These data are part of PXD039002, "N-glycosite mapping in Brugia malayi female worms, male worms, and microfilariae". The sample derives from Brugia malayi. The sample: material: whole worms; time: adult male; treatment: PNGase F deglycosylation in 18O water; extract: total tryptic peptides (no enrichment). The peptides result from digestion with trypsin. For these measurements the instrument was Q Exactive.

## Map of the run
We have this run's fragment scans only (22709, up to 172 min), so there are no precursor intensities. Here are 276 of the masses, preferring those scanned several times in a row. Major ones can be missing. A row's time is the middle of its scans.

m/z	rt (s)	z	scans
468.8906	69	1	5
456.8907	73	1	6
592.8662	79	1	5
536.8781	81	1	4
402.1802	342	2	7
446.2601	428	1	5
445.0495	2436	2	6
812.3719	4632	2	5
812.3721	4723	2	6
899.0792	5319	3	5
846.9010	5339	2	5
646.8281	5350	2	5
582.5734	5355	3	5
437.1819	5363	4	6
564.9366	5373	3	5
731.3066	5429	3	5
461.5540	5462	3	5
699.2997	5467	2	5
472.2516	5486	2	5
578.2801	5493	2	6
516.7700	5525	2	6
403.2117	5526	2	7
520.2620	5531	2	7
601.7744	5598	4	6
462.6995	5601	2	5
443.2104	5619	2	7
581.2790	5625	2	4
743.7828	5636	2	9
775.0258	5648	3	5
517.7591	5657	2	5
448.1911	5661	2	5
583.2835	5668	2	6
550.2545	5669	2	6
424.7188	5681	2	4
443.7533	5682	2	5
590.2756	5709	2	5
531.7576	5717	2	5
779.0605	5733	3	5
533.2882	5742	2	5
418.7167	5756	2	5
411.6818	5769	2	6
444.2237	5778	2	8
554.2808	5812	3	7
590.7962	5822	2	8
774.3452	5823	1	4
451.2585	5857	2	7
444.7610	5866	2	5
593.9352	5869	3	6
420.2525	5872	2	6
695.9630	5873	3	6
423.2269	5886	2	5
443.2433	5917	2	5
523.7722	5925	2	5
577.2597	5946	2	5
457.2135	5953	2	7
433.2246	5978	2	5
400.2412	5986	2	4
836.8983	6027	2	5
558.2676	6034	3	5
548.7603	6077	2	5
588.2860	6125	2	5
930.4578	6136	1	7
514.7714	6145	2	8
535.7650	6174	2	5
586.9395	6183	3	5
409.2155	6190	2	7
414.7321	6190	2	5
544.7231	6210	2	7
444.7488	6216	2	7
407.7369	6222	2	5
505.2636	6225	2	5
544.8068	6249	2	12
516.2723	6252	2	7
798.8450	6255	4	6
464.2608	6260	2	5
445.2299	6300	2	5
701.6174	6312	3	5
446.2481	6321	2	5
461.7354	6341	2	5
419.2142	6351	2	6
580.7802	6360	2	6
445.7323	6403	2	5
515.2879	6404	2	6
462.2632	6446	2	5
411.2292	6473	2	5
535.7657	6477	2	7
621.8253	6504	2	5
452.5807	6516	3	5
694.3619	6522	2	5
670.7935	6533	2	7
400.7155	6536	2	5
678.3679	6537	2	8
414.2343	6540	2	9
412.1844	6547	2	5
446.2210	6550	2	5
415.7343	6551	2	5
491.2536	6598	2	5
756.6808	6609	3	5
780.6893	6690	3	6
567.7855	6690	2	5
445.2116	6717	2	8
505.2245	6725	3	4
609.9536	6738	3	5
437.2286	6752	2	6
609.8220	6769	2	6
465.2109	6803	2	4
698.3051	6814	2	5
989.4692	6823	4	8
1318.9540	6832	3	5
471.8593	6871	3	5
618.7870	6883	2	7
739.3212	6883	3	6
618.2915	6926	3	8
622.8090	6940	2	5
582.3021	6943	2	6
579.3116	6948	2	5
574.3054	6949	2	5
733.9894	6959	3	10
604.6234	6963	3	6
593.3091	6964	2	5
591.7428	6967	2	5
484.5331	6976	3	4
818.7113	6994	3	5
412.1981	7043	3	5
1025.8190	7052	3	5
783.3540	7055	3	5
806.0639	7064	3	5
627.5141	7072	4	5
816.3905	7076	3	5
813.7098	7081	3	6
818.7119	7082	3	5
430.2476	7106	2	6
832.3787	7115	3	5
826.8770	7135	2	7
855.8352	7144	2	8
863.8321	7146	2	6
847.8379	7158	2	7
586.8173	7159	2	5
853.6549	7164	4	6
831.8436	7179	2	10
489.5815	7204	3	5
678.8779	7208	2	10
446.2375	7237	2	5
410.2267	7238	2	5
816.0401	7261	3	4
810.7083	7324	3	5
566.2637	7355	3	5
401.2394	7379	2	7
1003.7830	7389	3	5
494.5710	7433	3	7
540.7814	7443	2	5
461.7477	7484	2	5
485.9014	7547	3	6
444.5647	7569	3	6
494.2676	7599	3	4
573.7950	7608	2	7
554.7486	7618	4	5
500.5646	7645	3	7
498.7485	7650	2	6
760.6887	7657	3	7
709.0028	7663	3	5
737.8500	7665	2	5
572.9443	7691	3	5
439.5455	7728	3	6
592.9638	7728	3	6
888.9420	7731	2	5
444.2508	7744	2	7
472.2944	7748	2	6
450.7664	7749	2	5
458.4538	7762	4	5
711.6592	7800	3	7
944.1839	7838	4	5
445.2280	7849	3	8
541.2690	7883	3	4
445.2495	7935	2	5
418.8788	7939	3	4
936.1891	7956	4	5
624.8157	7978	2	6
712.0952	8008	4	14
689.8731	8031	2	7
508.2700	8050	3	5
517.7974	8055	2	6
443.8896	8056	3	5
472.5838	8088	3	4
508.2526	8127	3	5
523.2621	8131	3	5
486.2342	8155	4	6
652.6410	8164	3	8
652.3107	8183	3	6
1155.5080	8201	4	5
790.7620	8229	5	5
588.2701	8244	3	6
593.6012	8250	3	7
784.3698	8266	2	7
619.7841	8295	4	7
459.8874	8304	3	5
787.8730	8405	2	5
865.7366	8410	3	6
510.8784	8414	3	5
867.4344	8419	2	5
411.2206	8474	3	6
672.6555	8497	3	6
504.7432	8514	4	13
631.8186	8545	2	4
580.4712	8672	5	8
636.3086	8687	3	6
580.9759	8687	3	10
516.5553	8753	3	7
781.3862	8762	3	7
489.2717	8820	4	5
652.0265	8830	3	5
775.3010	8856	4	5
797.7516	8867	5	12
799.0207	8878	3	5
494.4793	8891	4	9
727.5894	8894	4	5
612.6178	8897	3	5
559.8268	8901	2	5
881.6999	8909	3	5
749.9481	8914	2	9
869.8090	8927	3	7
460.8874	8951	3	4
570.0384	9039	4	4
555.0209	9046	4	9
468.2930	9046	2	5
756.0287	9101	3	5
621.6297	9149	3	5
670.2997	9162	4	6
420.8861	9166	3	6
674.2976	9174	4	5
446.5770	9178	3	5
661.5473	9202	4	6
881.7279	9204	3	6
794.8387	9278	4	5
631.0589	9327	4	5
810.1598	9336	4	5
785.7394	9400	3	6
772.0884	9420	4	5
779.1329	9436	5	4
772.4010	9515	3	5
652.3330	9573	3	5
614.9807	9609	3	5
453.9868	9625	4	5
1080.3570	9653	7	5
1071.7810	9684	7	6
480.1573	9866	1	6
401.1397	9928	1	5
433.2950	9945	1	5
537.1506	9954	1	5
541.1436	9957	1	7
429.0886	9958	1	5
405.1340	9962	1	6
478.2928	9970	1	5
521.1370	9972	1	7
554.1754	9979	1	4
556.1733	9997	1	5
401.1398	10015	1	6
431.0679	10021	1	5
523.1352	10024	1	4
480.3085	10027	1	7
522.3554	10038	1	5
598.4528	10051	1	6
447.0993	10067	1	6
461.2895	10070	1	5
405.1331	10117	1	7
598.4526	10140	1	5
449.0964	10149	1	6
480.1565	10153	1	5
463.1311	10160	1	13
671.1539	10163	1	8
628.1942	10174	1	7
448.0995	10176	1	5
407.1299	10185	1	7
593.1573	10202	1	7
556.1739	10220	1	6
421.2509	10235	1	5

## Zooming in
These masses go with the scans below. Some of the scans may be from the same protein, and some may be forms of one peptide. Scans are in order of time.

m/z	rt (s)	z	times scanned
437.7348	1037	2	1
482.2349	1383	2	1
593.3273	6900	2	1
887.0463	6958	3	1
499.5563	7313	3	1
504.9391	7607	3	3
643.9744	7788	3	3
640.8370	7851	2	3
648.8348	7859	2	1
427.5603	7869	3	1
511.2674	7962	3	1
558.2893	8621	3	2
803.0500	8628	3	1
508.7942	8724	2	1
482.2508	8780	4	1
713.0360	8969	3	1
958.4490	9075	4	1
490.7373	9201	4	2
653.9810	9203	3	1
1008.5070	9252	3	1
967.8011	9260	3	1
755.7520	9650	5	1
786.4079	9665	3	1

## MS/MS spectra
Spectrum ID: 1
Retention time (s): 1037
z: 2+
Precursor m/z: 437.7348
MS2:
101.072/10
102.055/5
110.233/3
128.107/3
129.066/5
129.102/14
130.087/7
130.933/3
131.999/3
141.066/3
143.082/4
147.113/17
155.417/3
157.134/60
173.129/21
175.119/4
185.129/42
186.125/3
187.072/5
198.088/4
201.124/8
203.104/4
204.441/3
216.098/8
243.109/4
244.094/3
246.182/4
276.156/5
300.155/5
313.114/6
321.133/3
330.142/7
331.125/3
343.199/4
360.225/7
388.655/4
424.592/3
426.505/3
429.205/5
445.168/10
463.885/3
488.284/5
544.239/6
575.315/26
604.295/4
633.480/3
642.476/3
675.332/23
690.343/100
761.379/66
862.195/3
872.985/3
ID: LADSQNVK
Certainty: 99%
Source protein: Moesin/ezrin/radixin homolog 1 (Bma-frm-1, A0A4E9FQZ8)
Ion assignments: 101.072 = imm Q, 129.102 = y1-H2O, 130.087 = y1-NH3, 147.113 = y1, 157.134 = a2, 185.129 = b2, 187.072 = int. AD, 198.088 = int. SQ-H2O, 216.098 = int. SQ, 243.109 = int. QN, 246.182 = y2, 300.155 = b3, 313.114 = int. DSQ-H2O, 330.142 = int. SQN, 331.125 = int. DSQ, 343.199 = y3-NH3, 360.225 = y3, 445.168 = int. DSQN, 488.284 = y4, 575.315 = y5, 690.343 = y6, 761.379 = y7

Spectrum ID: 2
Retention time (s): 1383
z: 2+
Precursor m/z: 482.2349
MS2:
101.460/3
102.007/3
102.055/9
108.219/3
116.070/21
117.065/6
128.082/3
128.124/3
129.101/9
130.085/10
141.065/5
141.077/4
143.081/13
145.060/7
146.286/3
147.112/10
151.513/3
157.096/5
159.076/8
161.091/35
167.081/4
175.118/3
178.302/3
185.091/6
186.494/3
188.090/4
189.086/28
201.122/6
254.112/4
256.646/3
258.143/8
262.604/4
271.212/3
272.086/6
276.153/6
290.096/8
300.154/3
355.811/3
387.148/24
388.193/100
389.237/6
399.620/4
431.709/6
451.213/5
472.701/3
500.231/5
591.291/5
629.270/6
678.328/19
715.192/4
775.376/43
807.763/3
ID: TSPSSDIEK
Certainty: 99%
Source protein: Moesin/ezrin/radixin homolog 1 (Bma-frm-1, A0A4E9FQZ8)
Ion assignments: 102.055 = imm E, 129.101 = y1-H2O, 130.085 = y1-NH3, 147.112 = y1, 157.096 = int. SP-CO, 161.091 = a2, 167.081 = int. SP-H2O, 185.091 = int. SP, 189.086 = b2, 258.143 = a3, 272.086 = int. SSD-H2O, 276.153 = y2, 290.096 = int. SSD, 387.148 = int. PSSD, 388.193 = y7++, 389.237 = y3, 431.709 = y8++, 500.231 = int. PSSDI, 591.291 = y5, 629.270 = int. PSSDIE, 678.328 = y6, 775.376 = y7

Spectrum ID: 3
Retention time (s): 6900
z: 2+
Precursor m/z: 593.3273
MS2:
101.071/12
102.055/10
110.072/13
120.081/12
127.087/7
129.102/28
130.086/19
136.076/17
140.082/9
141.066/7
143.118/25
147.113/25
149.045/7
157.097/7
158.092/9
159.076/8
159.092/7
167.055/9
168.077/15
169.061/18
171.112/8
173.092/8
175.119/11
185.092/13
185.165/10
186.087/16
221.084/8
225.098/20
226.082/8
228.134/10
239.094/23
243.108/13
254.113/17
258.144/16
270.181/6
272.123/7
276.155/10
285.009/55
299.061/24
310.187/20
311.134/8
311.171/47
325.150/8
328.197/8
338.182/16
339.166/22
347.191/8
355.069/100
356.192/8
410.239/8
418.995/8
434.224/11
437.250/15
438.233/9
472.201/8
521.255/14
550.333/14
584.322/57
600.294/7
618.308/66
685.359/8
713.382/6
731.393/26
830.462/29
ID: QPTKLNEVEK
Certainty: 75%
Source protein: Zinc finger, C2H2 type family protein (Bm1_30770, A8PPE0), if the peptide is right
Ion assignments: 101.071 = a1, 102.055 = imm E, 129.102 = y1-H2O, 130.086 = y1-NH3, 147.113 = y1, 258.144 = y2-H2O, 276.155 = y2, 437.250 = b4-H2O, 438.233 = b4-NH3, 472.201 = int. NEVE, 550.333 = b5-H2O, 584.322 = prec-H2O++, 600.294 = y5-H2O, 618.308 = y5, 713.382 = y6-H2O, 731.393 = y6

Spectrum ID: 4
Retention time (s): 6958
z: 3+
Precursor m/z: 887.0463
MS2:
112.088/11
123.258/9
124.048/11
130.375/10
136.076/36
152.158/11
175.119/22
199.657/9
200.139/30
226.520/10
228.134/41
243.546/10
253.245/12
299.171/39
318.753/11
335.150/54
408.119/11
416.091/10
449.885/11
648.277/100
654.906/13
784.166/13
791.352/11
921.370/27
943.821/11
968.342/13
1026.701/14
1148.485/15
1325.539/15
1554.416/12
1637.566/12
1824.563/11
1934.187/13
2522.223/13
ID: NIAVGLSC[+57.0215]TESSDPSGYSADPTDC[+57.0215]R
Certainty: 90%
Source protein: Bm667, isoform a (Bm667, A0A0K0JP68)
Ion assignments: 112.088 = imm R-NH3, 136.076 = imm Y, 175.119 = y1, 200.139 = a2, 228.134 = b2, 299.171 = b3, 335.150 = y2, 648.277 = y5, 921.370 = y8, 1325.539 = y12

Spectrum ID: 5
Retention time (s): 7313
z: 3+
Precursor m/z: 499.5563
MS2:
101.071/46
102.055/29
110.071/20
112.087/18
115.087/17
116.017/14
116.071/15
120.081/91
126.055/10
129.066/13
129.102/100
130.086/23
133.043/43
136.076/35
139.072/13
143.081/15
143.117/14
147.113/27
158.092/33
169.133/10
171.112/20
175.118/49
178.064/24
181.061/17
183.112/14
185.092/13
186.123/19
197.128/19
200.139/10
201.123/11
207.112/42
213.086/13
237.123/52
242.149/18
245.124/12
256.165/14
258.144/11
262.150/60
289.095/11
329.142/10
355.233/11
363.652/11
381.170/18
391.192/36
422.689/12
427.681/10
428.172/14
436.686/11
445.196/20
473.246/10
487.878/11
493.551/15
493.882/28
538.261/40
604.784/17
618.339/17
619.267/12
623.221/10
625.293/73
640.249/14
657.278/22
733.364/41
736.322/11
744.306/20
ID: C[+57.0215]QRPDSQSFESR
Certainty: 99%
Source protein: Bm667, isoform a (Bm667, A0A0K0JP68)
Ion assignments: 101.071 = imm Q, 102.055 = imm E, 112.087 = imm R-NH3, 120.081 = imm F, 133.043 = a1, 158.092 = y1-NH3, 175.118 = y1, 185.092 = int. PD-CO, 213.086 = int. PD, 245.124 = y2-NH3, 262.150 = y2, 289.095 = b2, 329.142 = b5++, 363.652 = b6-H2O++, 391.192 = y3, 427.681 = b7-H2O++, 428.172 = b3-NH3, 436.686 = b7++, 445.196 = b3, 493.551 = prec-H2O+++, 493.882 = prec-NH3+++, 538.261 = y4, 604.784 = y10++, 625.293 = y5, 640.249 = b5-NH3, 657.278 = b5, 736.322 = y6-NH3, 744.306 = b6

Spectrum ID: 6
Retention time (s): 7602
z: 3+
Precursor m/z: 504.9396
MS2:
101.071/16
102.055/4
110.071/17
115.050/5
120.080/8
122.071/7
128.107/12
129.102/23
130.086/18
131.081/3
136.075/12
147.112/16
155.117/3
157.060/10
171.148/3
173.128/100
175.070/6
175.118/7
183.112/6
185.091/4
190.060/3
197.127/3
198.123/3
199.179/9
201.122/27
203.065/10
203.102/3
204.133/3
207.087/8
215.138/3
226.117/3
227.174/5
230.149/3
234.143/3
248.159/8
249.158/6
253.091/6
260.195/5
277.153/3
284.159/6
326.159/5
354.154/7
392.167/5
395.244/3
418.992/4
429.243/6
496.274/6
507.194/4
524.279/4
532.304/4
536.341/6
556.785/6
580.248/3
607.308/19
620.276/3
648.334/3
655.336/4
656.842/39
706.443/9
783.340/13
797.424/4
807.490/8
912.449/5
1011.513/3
ID: TVVTTVDHQGNITK
Certainty: 99%
Source protein: Moesin/ezrin/radixin homolog 1 (Bma-frm-1, A0A4E9FQZ8)
Ion assignments: 101.071 = imm Q, 110.071 = imm H, 129.102 = y1-H2O, 130.086 = y1-NH3, 147.112 = y1, 173.128 = a2, 183.112 = b2-H2O, 185.091 = int. TT-H2O, 197.127 = int. IT-H2O, 201.122 = b2, 203.102 = int. TT, 215.138 = int. IT, 230.149 = y2-H2O, 248.159 = y2, 253.091 = int. DH, 532.304 = y5, 556.785 = y10++, 607.308 = y11++, 648.334 = y12-NH3++, 656.842 = y12++, 797.424 = y7, 912.449 = y8, 1011.513 = y9

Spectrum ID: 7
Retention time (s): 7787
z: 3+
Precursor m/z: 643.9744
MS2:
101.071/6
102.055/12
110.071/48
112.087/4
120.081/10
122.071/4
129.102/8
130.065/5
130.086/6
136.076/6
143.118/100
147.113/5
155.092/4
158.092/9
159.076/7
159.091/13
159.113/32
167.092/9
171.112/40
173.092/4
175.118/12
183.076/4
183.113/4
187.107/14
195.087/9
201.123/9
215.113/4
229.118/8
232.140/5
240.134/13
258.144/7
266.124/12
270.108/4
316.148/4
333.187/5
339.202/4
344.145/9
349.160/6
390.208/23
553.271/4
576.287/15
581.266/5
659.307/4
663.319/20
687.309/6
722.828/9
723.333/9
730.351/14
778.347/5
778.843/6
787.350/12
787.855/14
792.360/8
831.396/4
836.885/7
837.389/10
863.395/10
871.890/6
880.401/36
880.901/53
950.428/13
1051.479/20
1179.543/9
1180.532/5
ID: AVSVEAGHQTSAESWGTGR
Certainty: 99%
Source protein: 60S ribosomal protein L4, putative (bma-rpl-4, A0A0J9XN73)
Ion assignments: 101.071 = imm Q, 102.055 = imm E, 110.071 = imm H, 112.087 = imm R-NH3, 143.118 = a2, 158.092 = y1-NH3, 159.076 = int. SA, 159.091 = imm W, 159.113 = int. VS-CO, 167.092 = int. GH-CO, 171.112 = b2, 175.118 = y1, 187.107 = int. VS, 195.087 = int. GH, 201.123 = int. VE-CO, 215.113 = y2-NH3, 229.118 = int. VE, 232.140 = y2, 240.134 = b3-H2O, 258.144 = b3, 266.124 = int. HQ, 316.148 = int. SVE, 333.187 = y3, 339.202 = b4-H2O, 390.208 = y4, 576.287 = y5, 581.266 = y11-H2O++, 663.319 = y6, 687.309 = y13++, 722.828 = y14++, 723.333 = y14++ M+1, 778.347 = y15-H2O++, 778.843 = y15-NH3++, 787.350 = y15++, 787.855 = y15++ M+1, 792.360 = y7, 836.885 = y16++, 837.389 = y16++ M+1, 863.395 = y8, 871.890 = y17-NH3++, 880.401 = y17++, 880.901 = y17++ M+1, 950.428 = y9, 1051.479 = y10, 1179.543 = y11

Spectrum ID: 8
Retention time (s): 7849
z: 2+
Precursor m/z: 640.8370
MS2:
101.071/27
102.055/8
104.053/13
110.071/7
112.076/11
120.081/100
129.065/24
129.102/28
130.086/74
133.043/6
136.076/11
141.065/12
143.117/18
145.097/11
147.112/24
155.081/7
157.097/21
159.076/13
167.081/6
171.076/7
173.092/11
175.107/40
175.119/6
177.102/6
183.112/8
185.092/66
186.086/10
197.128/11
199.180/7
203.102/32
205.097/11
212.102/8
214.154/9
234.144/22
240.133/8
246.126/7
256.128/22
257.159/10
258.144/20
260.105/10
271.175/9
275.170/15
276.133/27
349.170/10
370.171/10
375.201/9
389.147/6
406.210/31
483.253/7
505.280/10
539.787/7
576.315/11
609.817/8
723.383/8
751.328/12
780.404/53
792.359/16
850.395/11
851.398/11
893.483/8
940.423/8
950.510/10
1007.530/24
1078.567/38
ID: TTAGGIGFAVMQK
Certainty: 99%
Source protein: Calponin-homology (CH) domain-containing protein (Bma-cpn-3, A0A4E9FIT2)
Ion assignments: 101.071 = imm Q, 104.053 = imm M, 120.081 = imm F, 129.065 = int. AG, 129.102 = y1-H2O, 130.086 = y1-NH3, 145.097 = int. TA-CO, 147.112 = y1, 155.081 = int. TA-H2O, 173.092 = int. TA, 175.107 = a2, 177.102 = int. GF-CO, 185.092 = b2-H2O, 186.086 = int. AGG, 203.102 = b2, 205.097 = int. GF, 256.128 = b3-H2O, 257.159 = y2-H2O, 258.144 = y2-NH3, 260.105 = int. MQ, 275.170 = y2, 276.133 = int. GFA, 370.171 = b5-H2O, 375.201 = int. GIGF, 406.210 = y3, 483.253 = b6-H2O, 505.280 = y4, 539.787 = y11++, 576.315 = y5, 723.383 = y6, 780.404 = y7, 893.483 = y8, 950.510 = y9, 1007.530 = y10, 1078.567 = y11

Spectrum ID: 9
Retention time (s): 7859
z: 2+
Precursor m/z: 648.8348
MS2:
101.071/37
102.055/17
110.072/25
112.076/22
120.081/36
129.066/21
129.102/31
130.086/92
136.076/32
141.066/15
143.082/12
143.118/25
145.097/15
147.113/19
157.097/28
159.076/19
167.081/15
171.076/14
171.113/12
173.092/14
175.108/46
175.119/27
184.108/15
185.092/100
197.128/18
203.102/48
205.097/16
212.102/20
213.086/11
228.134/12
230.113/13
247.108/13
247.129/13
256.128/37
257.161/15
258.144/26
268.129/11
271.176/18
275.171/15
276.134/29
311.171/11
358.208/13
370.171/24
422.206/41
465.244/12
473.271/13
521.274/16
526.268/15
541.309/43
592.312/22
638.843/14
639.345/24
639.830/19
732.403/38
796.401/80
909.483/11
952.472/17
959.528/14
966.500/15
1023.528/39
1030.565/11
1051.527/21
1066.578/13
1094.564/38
Against scan 8, this peptide measures about 16.00 Da heavier. Recurring here: scan 8's b2, y1 and y2. Shifted by that mass: scan 8's y3 to 422.206, y4 to 521.274, y5 to 592.312, y7 to 796.401, y8 to 909.483.
ID: TTAGGIGFAVM[+15.9949]QK
Certainty: 99%
Source protein: Calponin-homology (CH) domain-containing protein (Bma-cpn-3, A0A4E9FIT2)
Ion assignments: 101.071 = imm Q, 120.081 = imm F, 129.066 = int. AG, 129.102 = y1-H2O, 130.086 = y1-NH3, 143.118 = int. GI-CO, 145.097 = int. TA-CO, 147.113 = y1, 171.113 = int. GI, 173.092 = int. TA, 175.108 = a2, 185.092 = b2-H2O, 203.102 = b2, 205.097 = int. GF, 212.102 = int. TAG-H2O, 228.134 = int. GGI, 230.113 = int. TAG, 256.128 = b3-H2O, 257.161 = y2-H2O, 258.144 = y2-NH3, 275.171 = y2, 276.134 = int. GFA, 358.208 = y3-CH4SO, 370.171 = b5-H2O, 422.206 = y3, 521.274 = y4, 592.312 = y5, 639.830 = prec-H2O++, 732.403 = y7-CH4SO, 796.401 = y7, 909.483 = y8, 959.528 = y10-CH4SO, 966.500 = y9, 1023.528 = y10, 1030.565 = y11-CH4SO, 1094.564 = y11

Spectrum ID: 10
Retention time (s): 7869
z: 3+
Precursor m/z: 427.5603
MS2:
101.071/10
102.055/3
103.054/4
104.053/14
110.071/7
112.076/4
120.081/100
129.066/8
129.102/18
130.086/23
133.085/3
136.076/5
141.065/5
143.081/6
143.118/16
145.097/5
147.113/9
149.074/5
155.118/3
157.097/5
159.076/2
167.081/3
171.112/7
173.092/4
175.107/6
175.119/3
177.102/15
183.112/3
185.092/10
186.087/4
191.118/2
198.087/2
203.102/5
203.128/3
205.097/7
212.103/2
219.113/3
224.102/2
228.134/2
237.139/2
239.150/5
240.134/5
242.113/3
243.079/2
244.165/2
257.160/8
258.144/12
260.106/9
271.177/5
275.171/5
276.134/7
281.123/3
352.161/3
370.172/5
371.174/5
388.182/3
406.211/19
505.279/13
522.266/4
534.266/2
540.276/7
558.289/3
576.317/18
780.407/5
The same neutral mass as scan 8, at another charge and at about the same time. Shared peaks include that scan's b2, y1, y2, y3, y4, y5 and y7.
ID: TTAGGIGFAVMQK
Certainty: 99%
Source protein: Calponin-homology (CH) domain-containing protein (Bma-cpn-3, A0A4E9FIT2)
Ion assignments: 101.071 = imm Q, 104.053 = imm M, 120.081 = imm F, 129.066 = int. AG, 129.102 = y1-H2O, 130.086 = y1-NH3, 143.118 = int. GI-CO, 145.097 = int. TA-CO, 147.113 = y1, 171.112 = int. GI, 173.092 = int. TA, 175.107 = a2, 177.102 = int. GF-CO, 185.092 = b2-H2O, 186.087 = int. AGG, 191.118 = int. FA-CO, 203.102 = b2, 205.097 = int. GF, 219.113 = int. FA, 228.134 = int. GGI, 257.160 = y2-H2O, 258.144 = y2-NH3, 260.106 = int. MQ, 275.171 = y2, 276.134 = int. GFA, 370.172 = b5-H2O, 388.182 = b5, 406.211 = y3, 505.279 = y4, 540.276 = b7-H2O, 558.289 = b7, 576.317 = y5, 780.407 = y7

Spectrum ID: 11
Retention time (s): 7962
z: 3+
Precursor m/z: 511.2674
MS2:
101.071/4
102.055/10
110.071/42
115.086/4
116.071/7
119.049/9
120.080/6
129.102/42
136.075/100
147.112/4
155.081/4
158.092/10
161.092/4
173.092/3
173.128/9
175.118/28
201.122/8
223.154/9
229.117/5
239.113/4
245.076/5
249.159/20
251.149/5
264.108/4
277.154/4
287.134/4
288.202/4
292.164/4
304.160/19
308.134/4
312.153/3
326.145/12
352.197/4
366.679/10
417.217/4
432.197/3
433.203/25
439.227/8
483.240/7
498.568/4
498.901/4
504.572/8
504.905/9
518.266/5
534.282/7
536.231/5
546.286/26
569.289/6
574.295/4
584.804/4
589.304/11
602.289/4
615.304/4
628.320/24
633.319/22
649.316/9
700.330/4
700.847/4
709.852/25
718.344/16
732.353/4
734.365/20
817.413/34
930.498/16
ID: IYSTHIVEATQNR
Certainty: 99%
Source protein: Moesin/ezrin/radixin homolog 1 (Bma-frm-1, A0A4E9FQZ8)
Ion assignments: 101.071 = imm Q, 102.055 = imm E, 110.071 = imm H, 136.075 = imm Y, 155.081 = int. AT-H2O, 158.092 = y1-NH3, 173.092 = int. AT, 175.118 = y1, 201.122 = int. VE-CO, 223.154 = int. HI-CO, 229.117 = int. VE, 239.113 = int. TH, 249.159 = a2, 251.149 = int. HI, 277.154 = b2, 308.134 = int. STH-H2O, 326.145 = int. STH, 352.197 = int. THI, 417.217 = y3, 439.227 = int. STHI, 518.266 = y4, 534.282 = y9++, 574.295 = a5, 584.804 = y10++, 589.304 = y5, 602.289 = b5, 628.320 = y11++, 700.330 = y6-H2O, 700.847 = y12-H2O++, 709.852 = y12++, 718.344 = y6, 817.413 = y7, 930.498 = y8
Probably mixed in: YKEDLM[+15.9949]TSLEER, 3+, precursor 510.58. Ions: 292.164 = b2, 304.160 = y2, 433.203 = y3, 536.231 = b4, 546.286 = y4, 633.319 = y5, 649.316 = b5, 734.365 = y6

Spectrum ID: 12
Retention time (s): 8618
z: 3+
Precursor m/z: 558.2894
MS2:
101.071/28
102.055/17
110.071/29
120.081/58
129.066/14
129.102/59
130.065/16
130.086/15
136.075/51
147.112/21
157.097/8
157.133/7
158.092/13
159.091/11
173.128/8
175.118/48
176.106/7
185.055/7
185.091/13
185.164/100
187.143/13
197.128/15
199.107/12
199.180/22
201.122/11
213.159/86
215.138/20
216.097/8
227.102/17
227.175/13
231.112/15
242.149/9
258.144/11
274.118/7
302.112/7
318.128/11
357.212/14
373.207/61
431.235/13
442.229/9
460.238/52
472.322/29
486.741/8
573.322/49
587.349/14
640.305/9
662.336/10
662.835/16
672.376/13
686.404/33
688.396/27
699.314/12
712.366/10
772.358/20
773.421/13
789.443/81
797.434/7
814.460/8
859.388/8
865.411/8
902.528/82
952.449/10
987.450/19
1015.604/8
ID: KLDWNDSQIISPEK
Certainty: 99%
Source protein: Moesin/ezrin/radixin homolog 1 (Bma-frm-1, A0A4E9FQZ8)
Ion assignments: 101.071 = imm Q, 102.055 = imm E, 129.102 = y1-H2O, 130.086 = y1-NH3, 147.112 = y1, 159.091 = imm W, 258.144 = y2-H2O, 357.212 = b3, 373.207 = y3, 442.229 = y4-H2O, 460.238 = y4, 573.322 = y5, 640.305 = b5-NH3, 686.404 = y6, 772.358 = b6, 797.434 = y7-NH3, 814.460 = y7, 859.388 = b7, 987.450 = b8
Probably mixed in: VLITTDLLAR, 2+, precursor 557.85. Ions: 175.118 = y1, 213.159 = b2, 472.322 = y4, 587.349 = y5, 688.396 = y6, 789.443 = y7, 902.528 = y8, 1015.604 = y9

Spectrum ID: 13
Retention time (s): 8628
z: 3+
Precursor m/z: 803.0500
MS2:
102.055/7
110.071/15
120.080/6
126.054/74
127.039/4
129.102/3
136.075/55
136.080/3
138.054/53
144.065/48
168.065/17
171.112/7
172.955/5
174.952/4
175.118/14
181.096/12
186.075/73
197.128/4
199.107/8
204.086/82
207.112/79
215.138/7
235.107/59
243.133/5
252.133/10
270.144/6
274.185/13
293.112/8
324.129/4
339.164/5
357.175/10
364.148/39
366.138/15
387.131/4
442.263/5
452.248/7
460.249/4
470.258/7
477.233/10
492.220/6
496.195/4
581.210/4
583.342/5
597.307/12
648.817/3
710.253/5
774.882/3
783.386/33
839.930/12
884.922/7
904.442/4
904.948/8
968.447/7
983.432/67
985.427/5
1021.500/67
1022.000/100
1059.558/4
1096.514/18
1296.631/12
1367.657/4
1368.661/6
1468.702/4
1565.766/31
ID: AYELPTASLLPC[+57.0215]EHGEVR with O-linked sugar of composition HexNAc1Hex1 (+365.132 Da); the site is not settled
Certainty: 90%
Source protein: Bm667, isoform a (Bm667, A0A0K0JP68)
Ion assignments: 102.055 = imm E, 110.071 = imm H, 136.075 = imm Y, 138.054 = ox HexNAc fragment, 144.065 = ox HexNAc fragment, 168.065 = ox HexNAc-2H2O, 171.112 = int. PT-CO, 175.118 = y1, 181.096 = int. PT-H2O, 186.075 = ox HexNAc-H2O, 199.107 = int. PT, 204.086 = ox HexNAc, 207.112 = a2, 215.138 = int. EL-CO, 235.107 = b2, 243.133 = int. EL, 252.133 = int. PTA-H2O, 270.144 = int. PTA, 274.185 = y2, 293.112 = int. YE, 324.129 = int. EHG, 357.175 = int. PTAS, 364.148 = b3, 366.138 = ox HexHexNAc, 387.131 = int. PC[+57.0215]E, 460.249 = y4, 470.258 = int. PTASL, 477.233 = b4, 492.220 = y8++, 581.210 = int. PC[+57.0215]EHG, 583.342 = int. PTASLL, 597.307 = y5, 648.817 = y11++, 710.253 = int. PC[+57.0215]EHGE, 783.386 = y14++, 839.930 = y15++, 904.442 = y16++, 904.948 = y16++ M+1, 983.432 = y8, 1021.500 = Y0++, 1022.000 = Y0++ M+1, 1059.558 = b10, 1096.514 = y9, 1296.631 = y11, 1367.657 = y12, 1368.661 = y12 M+1, 1468.702 = y13, 1565.766 = y14

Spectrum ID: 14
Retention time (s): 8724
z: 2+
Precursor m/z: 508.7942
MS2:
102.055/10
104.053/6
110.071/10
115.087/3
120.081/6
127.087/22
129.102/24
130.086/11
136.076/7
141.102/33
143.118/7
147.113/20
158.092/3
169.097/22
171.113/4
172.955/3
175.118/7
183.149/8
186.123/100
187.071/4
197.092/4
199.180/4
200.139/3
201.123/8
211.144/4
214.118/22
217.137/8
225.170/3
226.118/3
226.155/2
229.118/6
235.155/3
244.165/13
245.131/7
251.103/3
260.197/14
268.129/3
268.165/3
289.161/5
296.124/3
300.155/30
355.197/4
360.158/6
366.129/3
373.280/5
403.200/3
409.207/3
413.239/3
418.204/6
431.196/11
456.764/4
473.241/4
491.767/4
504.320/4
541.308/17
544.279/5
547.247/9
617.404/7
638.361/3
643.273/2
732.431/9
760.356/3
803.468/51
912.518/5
ID: NVADLMILK
Certainty: 99%
Source protein: Bm667, isoform a (Bm667, A0A0K0JP68)
Ion assignments: 104.053 = imm M, 129.102 = y1-H2O, 130.086 = y1-NH3, 143.118 = int. VA-CO, 147.113 = y1, 171.113 = int. VA, 186.123 = a2, 187.071 = int. AD, 197.092 = b2-NH3, 201.123 = int. DL-CO, 214.118 = b2, 217.137 = int. LM-CO, 229.118 = int. DL, 245.131 = int. LM, 260.197 = y2, 268.129 = b3-NH3, 300.155 = int. ADL, 360.158 = int. DLM, 373.280 = y3, 431.196 = int. ADLM, 473.241 = int. DLMI, 504.320 = y4, 617.404 = y5, 732.431 = y6, 803.468 = y7

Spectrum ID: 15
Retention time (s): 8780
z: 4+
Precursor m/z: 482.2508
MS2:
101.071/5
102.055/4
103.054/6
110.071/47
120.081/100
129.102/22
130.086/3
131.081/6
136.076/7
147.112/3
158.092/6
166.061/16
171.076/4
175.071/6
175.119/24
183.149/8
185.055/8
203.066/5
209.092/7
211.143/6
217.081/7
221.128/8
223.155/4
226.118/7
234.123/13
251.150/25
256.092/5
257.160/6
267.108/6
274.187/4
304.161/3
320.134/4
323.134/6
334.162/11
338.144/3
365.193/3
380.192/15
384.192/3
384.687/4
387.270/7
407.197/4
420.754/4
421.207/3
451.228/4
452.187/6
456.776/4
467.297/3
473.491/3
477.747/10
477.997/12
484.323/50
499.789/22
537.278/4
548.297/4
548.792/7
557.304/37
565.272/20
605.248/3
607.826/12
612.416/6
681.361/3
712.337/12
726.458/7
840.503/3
ID: IHEANFTDSANNKPIVR
Certainty: 99%
Source protein: Moesin/ezrin/radixin homolog 1 (Bma-frm-1, A0A4E9FQZ8)
Ion assignments: 102.055 = imm E, 110.071 = imm H, 120.081 = imm F, 158.092 = y1-NH3, 175.071 = int. DS-CO, 175.119 = y1, 183.149 = int. PI-CO, 185.055 = int. DS-H2O, 203.066 = int. DS, 211.143 = int. PI, 217.081 = int. TD, 223.155 = a2, 226.118 = b4++, 251.150 = b2, 257.160 = y2-NH3, 267.108 = int. HE, 274.187 = y2, 320.134 = int. HEA-H2O, 338.144 = int. HEA, 380.192 = b3, 387.270 = y3, 407.197 = b7++, 420.754 = y7++, 451.228 = b4, 452.187 = int. HEAN, 467.297 = y4-NH3, 477.747 = prec-H2O++++, 477.997 = prec-NH3++++, 484.323 = y4, 499.789 = y9++, 537.278 = a5, 548.297 = y10-H2O++, 548.792 = y10-NH3++, 557.304 = y10++, 565.272 = b5, 607.826 = y11++, 612.416 = y5, 681.361 = y12++, 712.337 = b6, 726.458 = y6, 840.503 = y7

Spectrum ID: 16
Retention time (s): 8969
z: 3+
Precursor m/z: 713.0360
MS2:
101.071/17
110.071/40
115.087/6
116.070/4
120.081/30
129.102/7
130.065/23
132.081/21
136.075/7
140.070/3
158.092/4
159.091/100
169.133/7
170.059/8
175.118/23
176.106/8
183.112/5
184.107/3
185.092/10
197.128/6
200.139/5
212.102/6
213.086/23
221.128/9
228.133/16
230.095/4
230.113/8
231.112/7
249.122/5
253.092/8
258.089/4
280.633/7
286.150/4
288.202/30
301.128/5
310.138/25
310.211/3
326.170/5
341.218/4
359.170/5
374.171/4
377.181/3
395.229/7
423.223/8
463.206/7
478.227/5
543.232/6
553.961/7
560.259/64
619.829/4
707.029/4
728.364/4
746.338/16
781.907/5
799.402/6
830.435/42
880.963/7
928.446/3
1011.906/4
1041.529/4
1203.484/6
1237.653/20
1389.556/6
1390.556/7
ID: FTQTPPDIPVLEAHSTDLR
Certainty: 99%
Source protein: Moesin/ezrin/radixin homolog 1 (Bma-frm-1, A0A4E9FQZ8)
Ion assignments: 101.071 = imm Q, 110.071 = imm H, 120.081 = imm F, 158.092 = y1-NH3, 175.118 = y1, 221.128 = a2, 231.112 = b2-H2O, 249.122 = b2, 288.202 = y2, 310.138 = int. PPD, 310.211 = int. IPV, 326.170 = int. PDI, 359.170 = b3-H2O, 377.181 = b3, 423.223 = int. PPDI, 478.227 = b4, 707.029 = prec-H2O+++, 728.364 = y6, 781.907 = y14++, 799.402 = y7, 830.435 = y15++, 880.963 = y16++, 928.446 = y8, 1041.529 = y9, 1237.653 = y11
Probably mixed in: INIYHDC[+57.0215]NDGWWPC[+57.0215]QR, 3+, precursor 711.97. Ions: 228.133 = b2, 341.218 = b3, 463.206 = y3, 560.259 = y4, 746.338 = y5

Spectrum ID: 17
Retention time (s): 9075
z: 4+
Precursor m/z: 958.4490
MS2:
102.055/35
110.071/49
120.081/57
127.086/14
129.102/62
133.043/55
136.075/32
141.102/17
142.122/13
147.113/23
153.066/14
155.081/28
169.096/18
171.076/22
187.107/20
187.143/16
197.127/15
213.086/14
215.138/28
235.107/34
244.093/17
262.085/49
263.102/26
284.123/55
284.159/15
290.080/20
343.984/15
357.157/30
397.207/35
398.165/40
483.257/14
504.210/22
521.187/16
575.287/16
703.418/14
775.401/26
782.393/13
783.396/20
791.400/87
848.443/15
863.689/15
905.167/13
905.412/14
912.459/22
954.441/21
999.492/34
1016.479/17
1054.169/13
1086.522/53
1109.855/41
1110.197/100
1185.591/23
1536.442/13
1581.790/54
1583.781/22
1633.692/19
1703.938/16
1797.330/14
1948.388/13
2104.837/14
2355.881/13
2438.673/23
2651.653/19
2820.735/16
ID: LTC[+57.0215]EPANDIDKIN[+0.9840]GNDYSDIPGELVSSHTVTQGNR
Certainty: 60%
Alternatives: LTC[+57.0215]EPANDIDKINGN[+0.9840]DYSDIPGELVSSHTVTQGNR, 15%; LTC[+57.0215]EPAN[+0.9840]DIDKINGNDYSDIPGELVSSHTVTQGNR, 15%
Source protein: Moesin/ezrin/radixin homolog 1 (Bma-frm-1, A0A4E9FQZ8)
Ion assignments for the leading candidate: 102.055 = imm E, 110.071 = imm H, 133.043 = imm C(cam), 136.075 = imm Y, 187.143 = a2, 197.127 = b2-H2O, 215.138 = b2, 284.123 = int. PGE, 357.157 = b3-H2O, 397.207 = int. IPGE, 398.165 = int. PAND, 504.210 = b4, 575.287 = y5, 775.401 = y7, 782.393 = y15-H2O++, 791.400 = y15++, 912.459 = y8, 999.492 = y9, 1086.522 = y10, 1109.855 = y31+++, 1110.197 = y31+++ M+1, 1185.591 = y11, 1581.790 = y15

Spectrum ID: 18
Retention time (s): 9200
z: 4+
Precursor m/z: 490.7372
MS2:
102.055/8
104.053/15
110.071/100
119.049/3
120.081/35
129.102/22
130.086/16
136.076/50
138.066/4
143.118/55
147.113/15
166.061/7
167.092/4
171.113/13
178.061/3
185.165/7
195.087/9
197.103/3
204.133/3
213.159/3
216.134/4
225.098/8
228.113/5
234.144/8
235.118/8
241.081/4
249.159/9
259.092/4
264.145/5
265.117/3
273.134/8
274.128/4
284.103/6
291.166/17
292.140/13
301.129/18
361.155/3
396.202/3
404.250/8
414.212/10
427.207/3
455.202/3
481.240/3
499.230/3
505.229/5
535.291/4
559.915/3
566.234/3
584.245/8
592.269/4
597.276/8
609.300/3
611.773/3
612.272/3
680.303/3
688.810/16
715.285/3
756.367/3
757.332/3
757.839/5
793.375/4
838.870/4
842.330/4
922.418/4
ID: AVIYHPGHYEEEMIGSK
Certainty: 99%
Source protein: Moesin/ezrin/radixin homolog 1 (Bma-frm-1, A0A4E9FQZ8)
Ion assignments: 102.055 = imm E, 104.053 = imm M, 110.071 = imm H, 129.102 = y1-H2O, 130.086 = y1-NH3, 136.076 = imm Y, 143.118 = a2, 147.113 = y1, 167.092 = int. GH-CO, 171.113 = b2, 185.165 = int. VI-CO, 195.087 = int. GH, 213.159 = int. VI, 216.134 = y2-H2O, 234.144 = y2, 235.118 = int. HP, 241.081 = int. EE-H2O, 259.092 = int. EE, 273.134 = int. YH-CO, 291.166 = y3, 292.140 = int. HPG, 301.129 = int. YH, 404.250 = y4, 414.212 = int. IYH, 455.202 = int. YHPG, 505.229 = y13+++, 535.291 = y5, 584.245 = int. PGHYE, 597.276 = y15+++, 611.773 = y10++, 612.272 = y10++ M+1, 680.303 = y12-NH3++, 688.810 = y12++, 757.332 = y13++, 757.839 = y13++ M+1, 793.375 = y7, 838.870 = y14++, 922.418 = y8

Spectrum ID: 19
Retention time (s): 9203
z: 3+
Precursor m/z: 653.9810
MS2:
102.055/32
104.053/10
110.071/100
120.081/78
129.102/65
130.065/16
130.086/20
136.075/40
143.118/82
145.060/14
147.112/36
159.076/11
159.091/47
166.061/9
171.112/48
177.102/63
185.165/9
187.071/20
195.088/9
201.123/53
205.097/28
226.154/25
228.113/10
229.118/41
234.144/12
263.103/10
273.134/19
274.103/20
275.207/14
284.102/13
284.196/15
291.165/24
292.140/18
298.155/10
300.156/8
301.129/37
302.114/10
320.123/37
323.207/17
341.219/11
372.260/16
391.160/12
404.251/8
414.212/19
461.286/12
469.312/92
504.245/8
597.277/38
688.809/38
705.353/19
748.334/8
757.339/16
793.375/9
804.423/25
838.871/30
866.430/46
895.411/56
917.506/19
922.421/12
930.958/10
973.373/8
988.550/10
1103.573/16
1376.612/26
Same neutral mass as scan 18, in a different charge state and at about the same time. The peaks in common include that scan's y3, y4, y7, y8, y12++, y13++, y14++ and y15+++.
ID: AVIYHPGHYEEEMIGSK
Certainty: 99%
Source protein: Moesin/ezrin/radixin homolog 1 (Bma-frm-1, A0A4E9FQZ8)
Ion assignments: 102.055 = imm E, 104.053 = imm M, 110.071 = imm H, 129.102 = y1-H2O, 130.086 = y1-NH3, 136.075 = imm Y, 143.118 = a2, 147.112 = y1, 171.112 = b2, 234.144 = y2, 284.196 = b3, 291.165 = y3, 292.140 = int. HPG, 404.251 = y4, 414.212 = int. IYH, 597.277 = y15+++, 688.809 = y12++, 748.334 = y13-H2O++, 757.339 = y13++, 793.375 = y7, 838.871 = y14++, 895.411 = y15++, 922.421 = y8, 1376.612 = y12

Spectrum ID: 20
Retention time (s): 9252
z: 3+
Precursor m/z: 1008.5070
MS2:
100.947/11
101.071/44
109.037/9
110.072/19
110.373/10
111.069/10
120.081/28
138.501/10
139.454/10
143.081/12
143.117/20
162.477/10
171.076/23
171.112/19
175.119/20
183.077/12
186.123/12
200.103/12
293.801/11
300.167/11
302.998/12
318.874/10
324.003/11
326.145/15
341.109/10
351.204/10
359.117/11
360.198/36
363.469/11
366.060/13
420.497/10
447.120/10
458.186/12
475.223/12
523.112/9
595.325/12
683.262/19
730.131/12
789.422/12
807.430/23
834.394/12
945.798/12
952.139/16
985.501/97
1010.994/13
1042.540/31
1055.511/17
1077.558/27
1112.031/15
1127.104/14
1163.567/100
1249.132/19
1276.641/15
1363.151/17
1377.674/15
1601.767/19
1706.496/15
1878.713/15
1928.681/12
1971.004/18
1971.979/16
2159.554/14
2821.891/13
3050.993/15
ID: VAQNDENVAIPASLSHTLPLVYSEN[+0.9840]GAGR
Certainty: 90%
Source protein: Moesin/ezrin/radixin homolog 1 (Bma-frm-1, A0A4E9FQZ8)
Ion assignments: 101.071 = imm Q, 110.072 = imm H, 143.117 = a2, 171.112 = b2, 175.119 = y1, 326.145 = int. SHT, 341.109 = int. NDE-H2O, 359.117 = int. NDE, 360.198 = y4, 458.186 = int. DENV, 475.223 = y5, 985.501 = y19++, 1077.558 = y21++, 1127.104 = y22++, 1163.567 = y11, 1276.641 = y12, 1363.151 = y26++, 1377.674 = y13, 1601.767 = y15

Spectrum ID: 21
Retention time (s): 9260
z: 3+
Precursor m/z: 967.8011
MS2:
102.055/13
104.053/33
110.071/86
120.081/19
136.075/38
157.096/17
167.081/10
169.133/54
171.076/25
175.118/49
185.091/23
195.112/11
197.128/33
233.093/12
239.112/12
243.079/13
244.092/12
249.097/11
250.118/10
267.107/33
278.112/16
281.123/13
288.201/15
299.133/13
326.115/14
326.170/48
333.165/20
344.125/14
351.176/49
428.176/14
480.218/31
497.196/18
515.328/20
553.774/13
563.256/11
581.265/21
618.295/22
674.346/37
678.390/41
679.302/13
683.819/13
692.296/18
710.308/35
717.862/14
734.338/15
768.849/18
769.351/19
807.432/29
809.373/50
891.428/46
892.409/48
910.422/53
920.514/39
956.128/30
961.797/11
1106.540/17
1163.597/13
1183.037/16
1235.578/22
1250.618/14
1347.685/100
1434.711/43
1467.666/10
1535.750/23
ID: NVHETEVTPVEMTSPSNELEYNILR
Certainty: 99%
Source protein: Moesin/ezrin/radixin homolog 1 (Bma-frm-1, A0A4E9FQZ8)
Ion assignments: 102.055 = imm E, 104.053 = imm M, 110.071 = imm H, 136.075 = imm Y, 157.096 = int. SP-CO, 167.081 = int. SP-H2O, 169.133 = int. PV-CO, 175.118 = y1, 185.091 = int. SP, 197.128 = int. PV, 233.093 = int. MT, 239.112 = int. HE-CO, 244.092 = int. NE, 249.097 = int. HE-H2O, 250.118 = int. YN-CO, 267.107 = int. HE, 278.112 = int. YN, 281.123 = int. PSN-H2O, 288.201 = y2, 299.133 = int. PSN, 326.170 = int. PVE, 333.165 = b3-H2O, 351.176 = b3, 428.176 = int. PSNE, 480.218 = b4, 497.196 = int. HETE, 515.328 = y4, 553.774 = b10++, 563.256 = b5-H2O, 581.265 = b5, 618.295 = b11++, 674.346 = y11++, 678.390 = y5, 683.819 = b12++, 692.296 = b6-H2O, 710.308 = b6, 717.862 = y12++, 734.338 = b13++, 768.849 = b14-H2O++, 769.351 = b14-H2O++ M+1, 807.432 = y6, 809.373 = b7, 892.409 = b8-H2O, 910.422 = b8, 920.514 = y7, 961.797 = prec-H2O+++, 1106.540 = b10, 1163.597 = y9, 1235.578 = b11, 1250.618 = y10, 1347.685 = y11, 1434.711 = y12, 1467.666 = b13, 1535.750 = y13

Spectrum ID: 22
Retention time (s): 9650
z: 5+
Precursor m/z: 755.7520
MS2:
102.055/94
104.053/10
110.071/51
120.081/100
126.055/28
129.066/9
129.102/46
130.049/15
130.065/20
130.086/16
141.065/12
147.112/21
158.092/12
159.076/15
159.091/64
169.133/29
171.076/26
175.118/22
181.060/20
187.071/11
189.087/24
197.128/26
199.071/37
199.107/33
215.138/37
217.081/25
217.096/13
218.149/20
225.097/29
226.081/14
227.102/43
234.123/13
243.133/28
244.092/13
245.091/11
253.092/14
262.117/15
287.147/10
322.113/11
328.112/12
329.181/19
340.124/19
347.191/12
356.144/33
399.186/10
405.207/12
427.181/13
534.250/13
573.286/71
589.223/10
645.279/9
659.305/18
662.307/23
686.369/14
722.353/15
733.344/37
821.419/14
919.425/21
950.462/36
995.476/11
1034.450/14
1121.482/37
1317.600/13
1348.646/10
ID: ESENFNASEIEIVSHDSHADKSDFTGELLPEEAK
Certainty: 60%
Source protein: Moesin/ezrin/radixin homolog 1 (Bma-frm-1, A0A4E9FQZ8), if the peptide is right
Ion assignments: 102.055 = a1, 110.071 = imm H, 120.081 = imm F, 129.102 = y1-H2O, 130.086 = y1-NH3, 147.112 = y1, 189.087 = a2, 199.071 = b2-H2O, 217.081 = b2, 218.149 = y2, 287.147 = y5++, 322.113 = int. SHD-H2O, 328.112 = b3-H2O, 329.181 = y3-H2O, 340.124 = int. SHD, 347.191 = y3, 356.144 = int. PEE, 427.181 = int. PEEA, 573.286 = y5, 589.223 = b5-H2O, 686.369 = y6
Probably mixed in: KLDFSMVEPVSDWAQETER, 3+, precursor 756.36. Ions: 175.118 = y1, 405.207 = y3, 534.250 = y4, 662.307 = y5, 722.353 = b6, 733.344 = y6, 821.419 = b7, 919.425 = y7, 950.462 = b8, 1034.450 = y8, 1121.482 = y9, 1317.600 = y11, 1348.646 = b12

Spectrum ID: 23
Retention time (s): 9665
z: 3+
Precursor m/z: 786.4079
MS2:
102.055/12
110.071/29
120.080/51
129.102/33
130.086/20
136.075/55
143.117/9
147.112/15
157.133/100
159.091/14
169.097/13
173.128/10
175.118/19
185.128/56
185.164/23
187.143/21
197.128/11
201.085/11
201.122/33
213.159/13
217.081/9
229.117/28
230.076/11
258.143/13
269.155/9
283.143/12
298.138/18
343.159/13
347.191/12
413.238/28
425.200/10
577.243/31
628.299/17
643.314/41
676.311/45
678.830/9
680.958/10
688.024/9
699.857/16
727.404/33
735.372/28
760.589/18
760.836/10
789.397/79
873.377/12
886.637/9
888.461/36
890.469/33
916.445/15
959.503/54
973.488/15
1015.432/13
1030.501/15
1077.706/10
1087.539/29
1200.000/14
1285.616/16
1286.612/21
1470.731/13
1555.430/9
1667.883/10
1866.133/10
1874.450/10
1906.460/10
ID: AILDISEADKNDLAVIVDDAEK
Certainty: 99%
Source protein: Moesin/ezrin/radixin homolog 1 (Bma-frm-1, A0A4E9FQZ8)
Ion assignments: 102.055 = imm E, 129.102 = y1-H2O, 130.086 = y1-NH3, 147.112 = y1, 157.133 = a2, 173.128 = int. IS-CO, 185.128 = b2, 185.164 = int. VI-CO, 201.085 = int. EA, 201.122 = int. IS, 213.159 = int. VI, 217.081 = int. SE, 229.117 = int. LD, 230.076 = int. ND, 258.143 = y2-H2O, 343.159 = int. NDL, 347.191 = y3, 413.238 = b4, 577.243 = y5, 643.314 = b12++, 676.311 = y6, 699.857 = b13++, 735.372 = b14++, 789.397 = y7, 888.461 = y8, 916.445 = y17++, 959.503 = y9, 1030.501 = y19++, 1285.616 = b12, 1286.612 = b12 M+1

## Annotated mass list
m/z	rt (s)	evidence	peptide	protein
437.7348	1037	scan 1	LADSQNVK	Bma-frm-1
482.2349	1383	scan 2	TSPSSDIEK	Bma-frm-1
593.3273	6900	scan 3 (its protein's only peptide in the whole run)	QPTKLNEVEK (uncertain)	Zinc finger, C2H2 type family protein (A8PPE0), if the peptide is right (rests on one peptide)
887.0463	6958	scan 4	NIAVGLSC[+57.0215]TESSDPSGYSADPTDC[+57.0215]R	Bm667
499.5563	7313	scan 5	C[+57.0215]QRPDSQSFESR	Bm667
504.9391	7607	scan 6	TVVTTVDHQGNITK	Bma-frm-1
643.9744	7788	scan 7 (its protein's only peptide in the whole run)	AVSVEAGHQTSAESWGTGR	bma-rpl-4 (rests on one peptide)
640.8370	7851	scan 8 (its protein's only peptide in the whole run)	TTAGGIGFAVMQK	Bma-cpn-3 (rests on one peptide)
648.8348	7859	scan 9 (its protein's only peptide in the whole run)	TTAGGIGFAVM[+15.9949]QK	Bma-cpn-3 (rests on one peptide)
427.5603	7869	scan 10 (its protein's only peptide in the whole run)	TTAGGIGFAVMQK	Bma-cpn-3 (rests on one peptide)
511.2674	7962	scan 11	IYSTHIVEATQNR	Bma-frm-1
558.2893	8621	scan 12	KLDWNDSQIISPEK	Bma-frm-1
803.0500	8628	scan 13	AYELPTASLLPC[+57.0215]EHGEVR plus O-linked sugar of composition HexNAc1Hex1 (+365.132 Da), site not determined	Bm667
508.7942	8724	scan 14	NVADLMILK	Bm667
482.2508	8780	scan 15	IHEANFTDSANNKPIVR	Bma-frm-1
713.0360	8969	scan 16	FTQTPPDIPVLEAHSTDLR	Bma-frm-1
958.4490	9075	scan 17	LTC[+57.0215]EPANDIDKIN[+0.9840]GNDYSDIPGELVSSHTVTQGNR (uncertain)	Bma-frm-1
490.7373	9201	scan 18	AVIYHPGHYEEEMIGSK	Bma-frm-1
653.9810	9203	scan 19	AVIYHPGHYEEEMIGSK	Bma-frm-1
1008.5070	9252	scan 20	VAQNDENVAIPASLSHTLPLVYSEN[+0.9840]GAGR	Bma-frm-1
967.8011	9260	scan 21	NVHETEVTPVEMTSPSNELEYNILR	Bma-frm-1
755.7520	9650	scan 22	ESENFNASEIEIVSHDSHADKSDFTGELLPEEAK (uncertain)	Bma-frm-1, if the peptide is right
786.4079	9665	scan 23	AILDISEADKNDLAVIVDDAEK	Bma-frm-1

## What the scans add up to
- Scans 1, 2, 6, 11, 12, 15, 16, 17, 18, 19, 20, 21 and 23: 12 peptides of Moesin/ezrin/radixin homolog 1 (Bma-frm-1, A0A4E9FQZ8). These scans cover residues 349-404, 516-532, 897-918, 961-968, 1732-1748, 1805-1829, 2003-2021, 2041-2049, 2137-2150 and 2214-2248 of its 2312 residues. Scan 22 may belong here too.
- Scans 4, 5, 13 and 14: 4 peptides of Bm667, isoform a (Bm667, A0A0K0JP68). These scans cover residues 46-54, 120-137 and 183-219 of its 258 residues.